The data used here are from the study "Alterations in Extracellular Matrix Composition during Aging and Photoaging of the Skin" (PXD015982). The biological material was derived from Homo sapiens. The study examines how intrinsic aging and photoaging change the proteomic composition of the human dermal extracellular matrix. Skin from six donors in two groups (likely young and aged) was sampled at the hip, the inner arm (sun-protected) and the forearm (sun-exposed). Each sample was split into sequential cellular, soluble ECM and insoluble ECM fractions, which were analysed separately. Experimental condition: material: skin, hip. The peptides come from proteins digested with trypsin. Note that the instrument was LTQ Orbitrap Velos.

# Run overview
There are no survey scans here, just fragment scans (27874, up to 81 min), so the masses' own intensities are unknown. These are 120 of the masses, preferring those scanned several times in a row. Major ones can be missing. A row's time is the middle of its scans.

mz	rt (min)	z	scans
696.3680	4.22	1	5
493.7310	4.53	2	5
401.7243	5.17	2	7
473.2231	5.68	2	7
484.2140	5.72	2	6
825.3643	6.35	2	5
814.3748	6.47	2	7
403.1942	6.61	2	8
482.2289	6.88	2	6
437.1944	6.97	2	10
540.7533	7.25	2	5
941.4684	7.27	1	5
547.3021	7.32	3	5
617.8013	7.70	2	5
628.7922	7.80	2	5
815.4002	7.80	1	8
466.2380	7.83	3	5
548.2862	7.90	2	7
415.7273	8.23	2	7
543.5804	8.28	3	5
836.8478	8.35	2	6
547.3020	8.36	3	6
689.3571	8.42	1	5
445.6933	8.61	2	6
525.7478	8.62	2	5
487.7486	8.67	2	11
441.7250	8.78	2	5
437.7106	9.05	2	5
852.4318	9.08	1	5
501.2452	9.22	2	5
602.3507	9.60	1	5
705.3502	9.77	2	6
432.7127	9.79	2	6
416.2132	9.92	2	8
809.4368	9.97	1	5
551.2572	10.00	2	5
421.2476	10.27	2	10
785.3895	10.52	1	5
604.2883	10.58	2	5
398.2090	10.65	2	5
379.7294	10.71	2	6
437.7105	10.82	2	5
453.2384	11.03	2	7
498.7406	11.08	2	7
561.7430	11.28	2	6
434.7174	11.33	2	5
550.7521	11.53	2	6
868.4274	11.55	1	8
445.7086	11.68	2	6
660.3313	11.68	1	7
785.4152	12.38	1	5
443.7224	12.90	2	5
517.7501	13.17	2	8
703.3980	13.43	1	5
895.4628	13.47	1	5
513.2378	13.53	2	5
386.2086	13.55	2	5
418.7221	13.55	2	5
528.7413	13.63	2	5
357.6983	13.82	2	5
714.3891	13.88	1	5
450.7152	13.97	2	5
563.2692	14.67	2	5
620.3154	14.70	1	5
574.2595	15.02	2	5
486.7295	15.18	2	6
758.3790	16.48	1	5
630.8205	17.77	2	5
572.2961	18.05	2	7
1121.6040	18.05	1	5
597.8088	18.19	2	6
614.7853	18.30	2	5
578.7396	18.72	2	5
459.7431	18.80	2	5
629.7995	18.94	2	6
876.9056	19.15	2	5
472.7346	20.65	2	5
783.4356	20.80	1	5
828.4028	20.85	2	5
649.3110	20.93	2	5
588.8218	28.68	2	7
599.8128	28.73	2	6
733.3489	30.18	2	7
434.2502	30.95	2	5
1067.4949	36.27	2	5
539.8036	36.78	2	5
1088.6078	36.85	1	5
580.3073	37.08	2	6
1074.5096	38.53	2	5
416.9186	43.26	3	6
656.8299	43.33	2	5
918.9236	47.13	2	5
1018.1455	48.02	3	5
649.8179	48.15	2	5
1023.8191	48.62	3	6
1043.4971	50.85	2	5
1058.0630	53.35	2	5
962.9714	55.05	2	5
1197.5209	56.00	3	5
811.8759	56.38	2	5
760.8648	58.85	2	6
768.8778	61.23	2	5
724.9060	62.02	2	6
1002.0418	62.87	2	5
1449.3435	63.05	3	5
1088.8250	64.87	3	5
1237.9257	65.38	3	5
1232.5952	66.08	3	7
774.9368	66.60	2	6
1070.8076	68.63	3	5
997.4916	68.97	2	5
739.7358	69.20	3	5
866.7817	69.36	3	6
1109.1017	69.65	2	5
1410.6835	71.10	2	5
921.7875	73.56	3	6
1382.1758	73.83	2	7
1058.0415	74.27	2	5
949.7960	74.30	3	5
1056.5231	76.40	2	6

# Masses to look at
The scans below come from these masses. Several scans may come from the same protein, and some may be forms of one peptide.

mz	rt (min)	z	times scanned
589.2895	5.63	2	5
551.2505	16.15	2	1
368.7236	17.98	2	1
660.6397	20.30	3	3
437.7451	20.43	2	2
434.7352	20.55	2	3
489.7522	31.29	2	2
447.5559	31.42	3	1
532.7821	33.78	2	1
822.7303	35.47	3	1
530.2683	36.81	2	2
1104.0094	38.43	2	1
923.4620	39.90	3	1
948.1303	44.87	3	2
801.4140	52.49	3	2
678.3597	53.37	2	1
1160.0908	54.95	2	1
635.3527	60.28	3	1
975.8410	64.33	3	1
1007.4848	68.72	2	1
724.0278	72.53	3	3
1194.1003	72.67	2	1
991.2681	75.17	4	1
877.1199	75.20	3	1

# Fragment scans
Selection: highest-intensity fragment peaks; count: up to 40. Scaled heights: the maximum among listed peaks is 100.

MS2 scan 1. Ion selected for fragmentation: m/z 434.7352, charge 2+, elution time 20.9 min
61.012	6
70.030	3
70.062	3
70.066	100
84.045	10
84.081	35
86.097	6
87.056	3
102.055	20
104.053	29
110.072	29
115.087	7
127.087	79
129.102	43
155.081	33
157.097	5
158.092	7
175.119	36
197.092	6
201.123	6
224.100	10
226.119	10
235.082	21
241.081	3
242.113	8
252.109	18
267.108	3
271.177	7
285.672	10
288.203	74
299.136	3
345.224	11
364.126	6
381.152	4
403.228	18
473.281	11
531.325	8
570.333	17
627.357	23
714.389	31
What each peak is:
70.066,immonium P
84.045,immonium Q-NH3
86.097,immonium L/I
127.087,a2
155.081,b2
158.092,y1-NH3
175.119,y1
224.100,b3-H2O
226.119,internal-PQ
242.113,b3
271.177,y2-NH3
285.672,y5^2+
288.203,y2
299.136,b4
345.224,y3
473.281,y4
570.333,y5
627.357,y6
714.389,y7
Ranking:
1. GPSGPQGIR - 0.99

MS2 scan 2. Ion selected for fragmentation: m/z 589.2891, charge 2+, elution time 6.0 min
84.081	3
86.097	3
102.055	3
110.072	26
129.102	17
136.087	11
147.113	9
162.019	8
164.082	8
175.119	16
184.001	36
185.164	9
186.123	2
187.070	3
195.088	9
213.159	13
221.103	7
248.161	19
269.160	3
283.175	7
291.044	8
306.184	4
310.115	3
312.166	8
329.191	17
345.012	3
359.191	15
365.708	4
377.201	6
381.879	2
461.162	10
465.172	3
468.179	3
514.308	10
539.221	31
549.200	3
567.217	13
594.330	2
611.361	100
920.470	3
What each peak is:
84.081,immonium K-NH3
102.055,immonium E
110.072,immonium H
175.119,y1
186.123,internal-GK
187.070,internal-GE
195.088,internal-GH
283.175,internal-PGK
306.184,y6^2+
310.115,internal-DGH
312.166,y3-NH3
329.191,y3
514.308,y5
539.221,a6
549.200,b6-H2O
567.217,b6
594.330,y6-NH3
611.361,y6
920.470,y9
Ranking:
1. AGEDGHPGKPGR - 0.80

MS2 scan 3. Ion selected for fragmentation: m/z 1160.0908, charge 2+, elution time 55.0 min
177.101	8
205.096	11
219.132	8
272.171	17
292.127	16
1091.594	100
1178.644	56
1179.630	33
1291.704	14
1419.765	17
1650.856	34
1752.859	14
What each peak is:
177.101,a2
205.096,b2
272.171,y2
292.127,b3
1091.594,y11
1291.704,y13
1419.765,y15
1650.856,y18
Ranking:
1. GFSLYTGSSGALSPGGPQAQIAPR - 0.90

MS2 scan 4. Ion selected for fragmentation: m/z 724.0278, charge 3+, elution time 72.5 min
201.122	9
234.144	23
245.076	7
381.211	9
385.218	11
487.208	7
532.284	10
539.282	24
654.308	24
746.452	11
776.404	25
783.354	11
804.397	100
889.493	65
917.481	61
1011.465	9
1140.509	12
What each peak is:
234.144,y2
245.076,internal-ED
381.211,y3
385.218,b3
532.284,b4
539.282,y5
654.308,y6
776.404,a7
783.354,y7
804.397,b7
889.493,a8
917.481,b8
1011.465,y9
1140.509,y10
Ranking:
1. RLDFTGNLIEDIEDGTFSK - 0.99

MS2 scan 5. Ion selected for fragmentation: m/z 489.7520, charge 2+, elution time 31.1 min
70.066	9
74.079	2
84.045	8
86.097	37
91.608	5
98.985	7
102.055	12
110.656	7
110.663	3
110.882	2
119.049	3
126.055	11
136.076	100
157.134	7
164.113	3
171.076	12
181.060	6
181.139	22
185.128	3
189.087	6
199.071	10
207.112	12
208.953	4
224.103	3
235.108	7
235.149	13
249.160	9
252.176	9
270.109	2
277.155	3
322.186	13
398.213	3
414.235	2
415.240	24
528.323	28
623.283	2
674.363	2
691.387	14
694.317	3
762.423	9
What each peak is:
84.045,immonium E-H2O
86.097,immonium L/I
102.055,a1
136.076,immonium Y
164.113,y1-NH3
181.139,y1
189.087,a2
199.071,b2-H2O
207.112,internal-AY-CO
235.108,internal-AY
235.149,y2-NH3
249.160,internal-YL-CO
252.176,y2
270.109,b3-H2O
277.155,internal-YL
398.213,y3-NH3
415.240,y3
528.323,y4
674.363,y5-NH3
691.387,y5
762.423,y6
Ranking:
1. ESAYLYAR[Label:13C(6)] - 0.99

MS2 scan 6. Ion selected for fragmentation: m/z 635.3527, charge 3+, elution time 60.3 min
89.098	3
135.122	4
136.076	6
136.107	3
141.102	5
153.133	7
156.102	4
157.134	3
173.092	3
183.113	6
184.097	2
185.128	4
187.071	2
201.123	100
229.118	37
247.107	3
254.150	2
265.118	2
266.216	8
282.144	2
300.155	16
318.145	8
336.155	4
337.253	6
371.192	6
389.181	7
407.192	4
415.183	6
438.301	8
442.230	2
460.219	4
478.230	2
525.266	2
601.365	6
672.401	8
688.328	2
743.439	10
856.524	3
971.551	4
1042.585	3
What each peak is:
135.122,y1-H2O
136.107,y1-NH3
153.133,y1
183.113,b2-H2O
201.123,b2
266.216,y2
371.192,internal-ELQ
Ranking:
1. SLLSQEK[Label:13C(6)]EELQM[Oxidation]SLLK[Label:13C(6)] - 0.60

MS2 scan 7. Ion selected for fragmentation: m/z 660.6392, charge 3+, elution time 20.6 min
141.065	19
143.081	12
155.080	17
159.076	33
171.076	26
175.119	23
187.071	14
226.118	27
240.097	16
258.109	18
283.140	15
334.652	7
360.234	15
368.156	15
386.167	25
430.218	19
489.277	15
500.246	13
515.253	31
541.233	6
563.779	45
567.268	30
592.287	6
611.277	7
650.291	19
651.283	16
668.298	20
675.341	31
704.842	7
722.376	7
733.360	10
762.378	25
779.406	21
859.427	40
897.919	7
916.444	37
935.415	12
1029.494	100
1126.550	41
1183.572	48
What each peak is:
143.081,internal-P[Oxidation]G-CO
155.080,internal-GP
159.076,a2
171.076,internal-P[Oxidation]G
175.119,y1
187.071,b2
226.118,internal-PQ
240.097,internal-P[Oxidation]GS-H2O
258.109,internal-P[Oxidation]GS
283.140,internal-GPQ
360.234,y3
386.167,internal-P[Oxidation]GSAG
430.218,y8^2+
489.277,y4
515.253,y10^2+
563.779,y11^2+
592.287,y12^2+
651.283,b8-H2O
675.341,y6
704.842,y14^2+
733.360,y15^2+
762.378,y7
859.427,y8
916.444,y9
1029.494,y10
1126.550,y11
1183.572,y12
Ranking:
1. GEP[Oxidation]GSAGPQGPP[Oxidation]GPSGEEGKR - 0.70

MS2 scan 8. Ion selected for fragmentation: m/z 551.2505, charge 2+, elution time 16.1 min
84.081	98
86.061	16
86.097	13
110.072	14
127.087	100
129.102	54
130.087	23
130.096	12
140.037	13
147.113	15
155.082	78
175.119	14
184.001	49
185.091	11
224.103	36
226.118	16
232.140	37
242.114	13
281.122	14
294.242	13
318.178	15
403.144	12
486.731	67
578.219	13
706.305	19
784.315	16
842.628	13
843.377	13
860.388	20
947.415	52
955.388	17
What each peak is:
84.081,immonium K-NH3
127.087,a2
129.102,y1-H2O
130.087,y1-NH3
147.113,y1
155.082,b2
185.091,internal-PS
224.103,b3-H2O
242.114,b3
281.122,b4-H2O
318.178,y3
860.388,y9
947.415,y10
955.388,b11
Ranking:
1. GPSGPPGPDGNK + a sodium ion in place of a proton (+21.982 Da) (site open) - 0.40

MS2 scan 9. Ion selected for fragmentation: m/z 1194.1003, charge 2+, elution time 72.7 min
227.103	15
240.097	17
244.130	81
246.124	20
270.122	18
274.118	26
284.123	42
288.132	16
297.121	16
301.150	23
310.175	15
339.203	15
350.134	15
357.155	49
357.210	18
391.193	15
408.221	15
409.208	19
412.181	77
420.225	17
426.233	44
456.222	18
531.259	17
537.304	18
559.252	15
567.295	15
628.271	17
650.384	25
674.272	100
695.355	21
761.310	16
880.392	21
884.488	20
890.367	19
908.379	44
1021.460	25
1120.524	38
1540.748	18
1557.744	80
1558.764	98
What each peak is:
244.130,b3
284.123,internal-PEG
310.175,y2
339.203,b4-H2O
350.134,internal-FDS
357.210,b4
391.193,internal-VQY
412.181,internal-PEGQ
420.225,y3-H2O
426.233,b5-H2O
537.304,y4
559.252,internal-PEGQF
650.384,y5
674.272,internal-PEGQFD
884.488,y7
1540.748,y13-NH3
1557.744,y13
Ranking:
1. SVGLSWTVPEGQFDSFIVQYK - 0.90

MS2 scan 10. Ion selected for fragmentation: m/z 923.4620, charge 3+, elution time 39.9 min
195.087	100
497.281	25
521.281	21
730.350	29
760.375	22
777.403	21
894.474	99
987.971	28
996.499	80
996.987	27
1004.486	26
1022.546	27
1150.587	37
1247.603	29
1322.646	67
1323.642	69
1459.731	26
What each peak is:
195.087,b2
497.281,y5
730.350,y16^2+
760.375,b8-NH3
777.403,b8
894.474,y10
987.971,y22-NH3^2+
996.499,y22^2+
1022.546,y12
1150.587,y13
1247.603,y14-H2O
1322.646,y15
1323.642,y15 isotope
1459.731,y16
Ranking:
1. GHNGLQGLPGIAGHHGDQGAPGSVGPAGPR - 0.90

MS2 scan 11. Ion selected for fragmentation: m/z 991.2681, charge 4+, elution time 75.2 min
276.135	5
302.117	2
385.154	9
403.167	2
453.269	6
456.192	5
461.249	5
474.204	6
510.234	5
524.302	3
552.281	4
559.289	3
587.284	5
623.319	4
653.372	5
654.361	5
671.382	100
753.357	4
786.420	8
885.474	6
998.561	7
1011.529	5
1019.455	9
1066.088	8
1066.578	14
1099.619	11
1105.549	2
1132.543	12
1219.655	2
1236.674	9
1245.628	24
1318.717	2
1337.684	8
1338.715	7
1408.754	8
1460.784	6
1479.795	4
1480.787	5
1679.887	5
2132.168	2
What each peak is:
276.135,internal-FQ
302.117,internal-PM[Oxidation]G
403.167,internal-PM[Oxidation]GT
453.269,internal-PLLE
461.249,y4
474.204,internal-PM[Oxidation]GTA
510.234,b4
587.284,internal-PM[Oxidation]GTAL
623.319,b11^2+
653.372,y6-H2O
654.361,y6-NH3
671.382,y6
753.357,b7
786.420,y7
885.474,y8
998.561,y9
1019.455,b9
1066.088,y20^2+
1099.619,y10
1132.543,b10
1219.655,y11-NH3
1236.674,y11
1245.628,b11
1408.754,y13
1479.795,y14
1480.787,y14 isotope
Ranking:
1. SFFQAATEHLLPM[Oxidation]GTALPLLEAQAATHTLVDPITGQR - 0.90

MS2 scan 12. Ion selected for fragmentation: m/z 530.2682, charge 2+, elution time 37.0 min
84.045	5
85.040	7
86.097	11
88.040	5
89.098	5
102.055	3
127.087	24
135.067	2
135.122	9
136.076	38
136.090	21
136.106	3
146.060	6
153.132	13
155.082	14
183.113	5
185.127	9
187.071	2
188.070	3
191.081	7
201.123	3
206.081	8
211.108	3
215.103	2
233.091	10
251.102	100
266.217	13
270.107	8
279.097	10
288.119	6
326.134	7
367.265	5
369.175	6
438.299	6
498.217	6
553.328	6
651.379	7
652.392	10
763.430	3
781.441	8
What each peak is:
84.045,immonium E-H2O
86.097,immonium L/I
88.040,a1
102.055,immonium E
135.122,y1-H2O
136.076,immonium Y
136.106,y1-NH3
153.132,y1
187.071,internal-DA
215.103,internal-VD
251.102,a2
266.217,y2
270.107,internal-DAT-H2O
279.097,b2
288.119,internal-DAT
367.265,y3
438.299,y4
553.328,y5
652.392,y6
763.430,y7-H2O
781.441,y7
Ranking:
1. DYEVDATLK[Label:13C(6)] - 0.99

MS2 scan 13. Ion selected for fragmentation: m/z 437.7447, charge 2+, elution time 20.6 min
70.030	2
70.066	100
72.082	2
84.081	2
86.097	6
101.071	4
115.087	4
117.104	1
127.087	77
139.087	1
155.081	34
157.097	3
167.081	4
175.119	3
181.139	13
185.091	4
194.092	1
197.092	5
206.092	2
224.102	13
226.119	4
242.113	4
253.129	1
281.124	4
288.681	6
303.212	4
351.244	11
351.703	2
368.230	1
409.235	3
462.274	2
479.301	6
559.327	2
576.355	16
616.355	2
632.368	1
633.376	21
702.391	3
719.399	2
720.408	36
Relative to scan 1, the neutral mass is about 6.02 Da heavier. The peaks in common include scan 1's b2 and b3. Moved by the same mass, divided by the ion's charge: that scan's y1 to 181.139, y3 to 351.244, y4 to 479.301, y5 to 576.355, y5^2+ to 288.681.
What each peak is:
70.066,immonium P
86.097,immonium L/I
101.071,immonium Q
127.087,a2
155.081,b2
157.097,internal-PS-CO
167.081,internal-PS-H2O
181.139,y1
185.091,internal-PS
224.102,b3-H2O
226.119,internal-PQ
242.113,b3
281.124,b4-H2O
288.681,y5^2+
351.244,y3
351.703,y7-H2O^2+
409.235,y8^2+
462.274,y4-NH3
479.301,y4
559.327,y5-NH3
576.355,y5
616.355,y6-NH3
633.376,y6
702.391,y7-H2O
720.408,y7
Ranking:
1. GPSGPQGIR[Label:13C(6)] - 0.99

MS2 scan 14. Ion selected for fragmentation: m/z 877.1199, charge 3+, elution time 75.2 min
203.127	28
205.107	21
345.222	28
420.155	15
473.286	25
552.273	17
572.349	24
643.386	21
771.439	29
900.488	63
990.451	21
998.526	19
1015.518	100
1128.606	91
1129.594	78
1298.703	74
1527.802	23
What each peak is:
345.222,y3
420.155,b5
473.286,y4
572.349,y5
643.386,y6
771.439,y7
900.488,y8
990.451,b11
1015.518,y9
1128.606,y10
1298.703,y12
Ranking:
1. SM[Oxidation]GGAVSAAELLEVGILDEQAVQGLR - 0.90

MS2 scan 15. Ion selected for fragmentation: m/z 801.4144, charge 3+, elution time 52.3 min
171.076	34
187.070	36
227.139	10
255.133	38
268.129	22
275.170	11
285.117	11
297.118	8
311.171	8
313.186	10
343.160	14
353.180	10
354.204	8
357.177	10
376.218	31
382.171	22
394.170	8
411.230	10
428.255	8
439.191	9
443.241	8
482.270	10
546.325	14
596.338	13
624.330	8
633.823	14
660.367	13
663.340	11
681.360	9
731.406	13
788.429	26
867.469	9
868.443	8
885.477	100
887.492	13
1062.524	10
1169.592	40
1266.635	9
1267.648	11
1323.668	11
What each peak is:
171.076,internal-P[Oxidation]G
187.070,b2
227.139,internal-LP[Oxidation]
268.129,b3-H2O
275.170,y3
285.117,internal-P[Oxidation]GN
311.171,internal-GPVG
343.160,b4
376.218,y4
382.171,internal-PP[Oxidation]GN
439.191,internal-P[Oxidation]GNPG
443.241,y10^2+
546.325,y6
633.823,y14^2+
660.367,y7
731.406,y8
788.429,y9
867.469,y10-H2O
868.443,y10-NH3
885.477,y10
1169.592,y13
1266.635,y14
1267.648,y14 isotope
1323.668,y15
Ranking:
1. GEVGLP[Oxidation]GLSGPVGPP[Oxidation]GNPGANGLTGAK - 0.70

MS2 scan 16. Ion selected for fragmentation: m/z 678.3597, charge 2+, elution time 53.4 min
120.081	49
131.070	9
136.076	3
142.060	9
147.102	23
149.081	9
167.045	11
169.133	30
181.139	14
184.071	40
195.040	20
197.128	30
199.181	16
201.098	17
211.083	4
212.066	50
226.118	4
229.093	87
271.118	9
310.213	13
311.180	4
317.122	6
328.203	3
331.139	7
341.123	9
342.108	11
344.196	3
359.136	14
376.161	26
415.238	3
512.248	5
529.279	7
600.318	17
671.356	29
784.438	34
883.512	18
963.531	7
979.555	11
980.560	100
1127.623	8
What each peak is:
120.081,immonium F
169.133,internal-PV-CO
181.139,y1
197.128,internal-PV
201.098,a2
211.083,b2-H2O
212.066,b2-NH3
229.093,b2
310.213,internal-PVL
311.180,y2-NH3
328.203,y2
344.196,internal-FPV
359.136,b3-NH3
376.161,b3
415.238,y3
529.279,y4
600.318,y5
671.356,y6
784.438,y7
883.512,y8
963.531,y9-NH3
980.560,y9
1127.623,y10
Ranking:
1. NNFPVLAANSFR[Label:13C(6)] - 0.99

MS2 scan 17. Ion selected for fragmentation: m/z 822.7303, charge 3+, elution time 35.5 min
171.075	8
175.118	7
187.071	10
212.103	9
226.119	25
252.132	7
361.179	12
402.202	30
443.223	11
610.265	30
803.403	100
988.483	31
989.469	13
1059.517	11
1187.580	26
What each peak is:
175.118,y1
989.469,y8
Ranking:
1. ETGRALQTFGAC[Carbamidomethyl]KGNGESLWQR - 0.25
2. DGALTLDSSKELSVSESQ[Deamidated]KGEER - 0.10

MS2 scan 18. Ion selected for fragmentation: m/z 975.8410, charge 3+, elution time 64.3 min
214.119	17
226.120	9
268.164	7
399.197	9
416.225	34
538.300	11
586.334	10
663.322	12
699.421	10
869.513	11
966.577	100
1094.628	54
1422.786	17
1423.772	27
What each peak is:
214.119,a3
226.120,internal-PQ
268.164,internal-PGI
399.197,y4-NH3
416.225,y4
586.334,y6
699.421,y7
869.513,y9
966.577,y10
1094.628,y12
Ranking:
1. GPSGEAGTAGPP[Oxidation]GTP[Oxidation]GPQGLLGAPGILGLPGSR - 0.30

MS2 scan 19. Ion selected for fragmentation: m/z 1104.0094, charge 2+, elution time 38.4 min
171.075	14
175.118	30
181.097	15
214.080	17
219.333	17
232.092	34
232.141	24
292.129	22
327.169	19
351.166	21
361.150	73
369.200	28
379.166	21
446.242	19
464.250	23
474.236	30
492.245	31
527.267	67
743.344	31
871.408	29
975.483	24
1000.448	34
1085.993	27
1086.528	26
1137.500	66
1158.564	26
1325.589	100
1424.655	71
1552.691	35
What each peak is:
175.118,y1
214.080,b3-H2O
232.092,b3
232.141,y2
292.129,internal-YQ
351.166,a4
361.150,b4-H2O
369.200,y3
379.166,b4
464.250,a5
474.236,b5-H2O
492.245,b5
527.267,y5
743.344,y7
871.408,y8
1000.448,y9
1137.500,y10
1325.589,y12
1424.655,y13
1552.691,y14
Ranking:
1. SGSFIYQVSTHEQSESAHGR - 0.50
2. SGSFLYQVSTHEQSESAHGR - 0.50

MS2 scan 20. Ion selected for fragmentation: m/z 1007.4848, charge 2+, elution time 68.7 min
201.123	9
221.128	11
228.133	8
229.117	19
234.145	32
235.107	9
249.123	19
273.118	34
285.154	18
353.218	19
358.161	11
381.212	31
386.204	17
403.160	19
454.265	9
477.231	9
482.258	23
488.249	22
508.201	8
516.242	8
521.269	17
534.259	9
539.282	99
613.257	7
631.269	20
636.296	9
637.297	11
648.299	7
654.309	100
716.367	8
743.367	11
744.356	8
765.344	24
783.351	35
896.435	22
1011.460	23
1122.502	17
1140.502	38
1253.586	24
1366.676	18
Against scan 4, the neutral mass is about 156.11 Da lighter. Shared peaks include that scan's y2, y3, y5, y6, y7, y9 and y10. Moved by the same mass: that scan's b3 to 229.117 (b2 here), b7 to 648.299 (b6 here).
What each peak is:
201.123,a2
221.128,internal-FT-CO
228.133,internal-NL
229.117,b2
234.145,y2
235.107,internal-FS
249.123,internal-FT
273.118,internal-TGN
285.154,internal-GNL
358.161,internal-IED
381.212,y3
386.204,internal-TGNL
477.231,b4
482.258,y4
516.242,b5-H2O
521.269,y5-H2O
534.259,b5
539.282,y5
631.269,b6-NH3
636.296,y6-H2O
648.299,b6
654.309,y6
743.367,b7-H2O
744.356,b7-NH3
765.344,y7-H2O
783.351,y7
896.435,y8
1011.460,y9
1122.502,y10-H2O
1140.502,y10
1253.586,y11
1366.676,y12
Ranking:
1. LDFTGNLIEDIEDGTFSK - 0.99

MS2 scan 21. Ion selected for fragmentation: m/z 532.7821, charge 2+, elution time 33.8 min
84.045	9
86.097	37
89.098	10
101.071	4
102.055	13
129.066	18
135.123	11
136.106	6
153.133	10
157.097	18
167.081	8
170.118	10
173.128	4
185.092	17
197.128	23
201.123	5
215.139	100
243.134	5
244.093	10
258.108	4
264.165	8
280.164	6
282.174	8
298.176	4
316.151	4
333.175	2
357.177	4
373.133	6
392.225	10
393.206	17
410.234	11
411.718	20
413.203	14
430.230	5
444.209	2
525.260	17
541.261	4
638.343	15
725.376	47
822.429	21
What each peak is:
84.045,immonium E-H2O
86.097,immonium L/I
101.071,immonium Q
102.055,a1
135.123,y1-H2O
136.106,y1-NH3
153.133,y1
157.097,internal-PS-CO
167.081,internal-PS-H2O
173.128,internal-SL-CO
185.092,internal-PS
201.123,internal-SL
215.139,a2
243.134,b2
244.093,internal-DQ
258.108,internal-QE
264.165,y2-H2O
280.164,internal-IPS-H2O
282.174,y2
298.176,internal-IPS
316.151,internal-SLD
357.177,internal-LDQ
373.133,internal-DQE
392.225,y3-H2O
393.206,y3-NH3
410.234,y3
411.718,y7^2+
413.203,internal-PSLD
444.209,internal-SLDQ
525.260,y4
541.261,internal-PSLDQ
638.343,y5
725.376,y6
822.429,y7
Ranking:
1. EIPSLDQEK[Label:13C(6)] - 0.99

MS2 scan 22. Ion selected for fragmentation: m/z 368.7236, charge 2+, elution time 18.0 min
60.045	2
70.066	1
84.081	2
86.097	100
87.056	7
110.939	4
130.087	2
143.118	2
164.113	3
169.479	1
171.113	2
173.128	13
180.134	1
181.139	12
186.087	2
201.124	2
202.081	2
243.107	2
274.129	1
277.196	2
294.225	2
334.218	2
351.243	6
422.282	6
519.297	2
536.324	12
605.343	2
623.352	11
What each peak is:
60.045,immonium S
86.097,immonium L/I
87.056,immonium N
143.118,internal-GL-CO
164.113,y1-NH3
171.113,internal-GL
173.128,a2
181.139,y1
201.124,b2
202.081,internal-SN
422.282,y4
519.297,y5-NH3
536.324,y5
605.343,y6-H2O
623.352,y6
Ranking:
1. LSNGLAR[Label:13C(6)] - 0.95

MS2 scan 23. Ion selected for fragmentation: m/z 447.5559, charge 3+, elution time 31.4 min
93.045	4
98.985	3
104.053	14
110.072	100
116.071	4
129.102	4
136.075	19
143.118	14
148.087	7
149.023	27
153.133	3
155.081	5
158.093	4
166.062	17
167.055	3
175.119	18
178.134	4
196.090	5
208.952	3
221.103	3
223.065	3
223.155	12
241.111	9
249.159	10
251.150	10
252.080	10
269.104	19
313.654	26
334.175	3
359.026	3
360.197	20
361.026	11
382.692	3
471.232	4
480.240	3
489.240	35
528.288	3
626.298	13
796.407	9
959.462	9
What each peak is:
104.053,immonium M
110.072,immonium H
136.075,immonium Y
158.093,y1-NH3
175.119,y1
223.155,internal-HL-CO
241.111,a2
251.150,internal-HL
269.104,b2
313.654,y5^2+
334.175,internal-LYG
360.197,y3
471.232,y4-H2O
480.240,y8^2+
489.240,y4
626.298,y5
796.407,y7
959.462,y8
Ranking:
1. MHLYGLHEGQR - 0.99

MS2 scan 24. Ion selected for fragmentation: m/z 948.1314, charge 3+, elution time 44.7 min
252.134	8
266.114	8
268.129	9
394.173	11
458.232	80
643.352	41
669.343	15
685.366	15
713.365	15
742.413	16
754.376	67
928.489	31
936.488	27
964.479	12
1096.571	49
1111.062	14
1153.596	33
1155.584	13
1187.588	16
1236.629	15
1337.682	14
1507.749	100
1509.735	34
What each peak is:
252.134,internal-GPP
268.129,internal-GPP[Oxidation]
458.232,y4
643.352,y6
669.343,y14^2+
742.413,y7
754.376,y16^2+
928.489,y9
1096.571,y11
1153.596,y12
1187.588,y25^2+
1337.682,y14
1507.749,y16
Ranking:
1. GEQGPPGPP[Oxidation]GFQGLP[Oxidation]GPSGPAGEVGKPGER - 0.20
2. GEQGPP[Oxidation]GPPGFQGLP[Oxidation]GPSGPAGEVGKPGER - 0.15

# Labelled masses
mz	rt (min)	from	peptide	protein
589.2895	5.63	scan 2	AGEDGHPGKPGR (uncertain)	COL1A2, if the peptide is right
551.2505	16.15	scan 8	GPSGPPGPDGNK with a sodium ion in place of a proton (+21.982 Da) (unlocalised) (only a guess)	COL1A2, if the peptide is right
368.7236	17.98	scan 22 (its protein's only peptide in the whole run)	LSNGLAR[Label:13C(6)]	DBN1 (rests on one peptide)
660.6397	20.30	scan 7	GEP[Oxidation]GSAGPQGPP[Oxidation]GPSGEEGKR (uncertain)	COL1A2, if the peptide is right
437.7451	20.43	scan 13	GPSGPQGIR[Label:13C(6)]	COL1A2
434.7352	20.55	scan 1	GPSGPQGIR	COL1A2
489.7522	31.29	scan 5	ESAYLYAR[Label:13C(6)]	OGN
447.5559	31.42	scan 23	MHLYGLHEGQR	TNXB
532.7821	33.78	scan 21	EIPSLDQEK[Label:13C(6)]	LTBP1
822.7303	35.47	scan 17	ETGRALQTFGAC[Carbamidomethyl]KGNGESLWQR (only a guess)	-
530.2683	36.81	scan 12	DYEVDATLK[Label:13C(6)]	COL1A2
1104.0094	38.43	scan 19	SGSFIYQVSTHEQSESAHGR (I or L uncertain)	FLG
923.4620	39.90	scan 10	GHNGLQGLPGIAGHHGDQGAPGSVGPAGPR	COL1A2
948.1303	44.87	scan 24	GEQGPPGPP[Oxidation]GFQGLP[Oxidation]GPSGPAGEVGKPGER (only a guess)	COL1A2, if the peptide is right
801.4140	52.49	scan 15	GEVGLP[Oxidation]GLSGPVGPP[Oxidation]GNPGANGLTGAK (uncertain)	COL1A2, if the peptide is right
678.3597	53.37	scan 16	NNFPVLAANSFR[Label:13C(6)]	CHAD
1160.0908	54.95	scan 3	GFSLYTGSSGALSPGGPQAQIAPR	EMILIN1
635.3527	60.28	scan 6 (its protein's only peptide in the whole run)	SLLSQEK[Label:13C(6)]EELQM[Oxidation]SLLK[Label:13C(6)] (uncertain)	TRIP11, if the peptide is right (rests on one peptide)
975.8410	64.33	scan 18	GPSGEAGTAGPP[Oxidation]GTP[Oxidation]GPQGLLGAPGILGLPGSR (only a guess)	COL1A2, if the peptide is right
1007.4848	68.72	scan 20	LDFTGNLIEDIEDGTFSK	OGN
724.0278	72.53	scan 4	RLDFTGNLIEDIEDGTFSK	OGN
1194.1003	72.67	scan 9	SVGLSWTVPEGQFDSFIVQYK	TNXB
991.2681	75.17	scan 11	SFFQAATEHLLPM[Oxidation]GTALPLLEAQAATHTLVDPITGQR	EPPK1
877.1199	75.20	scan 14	SM[Oxidation]GGAVSAAELLEVGILDEQAVQGLR	EPPK1

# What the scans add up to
- Scans 1, 10, 12 and 13: 3 peptides of Collagen alpha-2(I) chain (COL1A2, P08123). These scans cover residues 997-1005, 1024-1053 and 1132-1140 of its 1366 residues. Scans 2, 7, 8, 15, 18 and 24 may belong here too.
- Scans 4, 5 and 20: 3 peptides of Mimecan (OGN, P20774). These scans cover residues 120-127 and 147-165 of its 298 residues.
- Scans 9 and 23: 2 peptides of Tenascin-X (TNXB, P22105). These scans cover residues 1438-1448 and 1489-1509 of its 4244 residues.
- Scans 11 and 14: 2 peptides of Epiplakin (EPPK1, P58107). These scans cover residues 237-262 and 300-336 of its 5088 residues.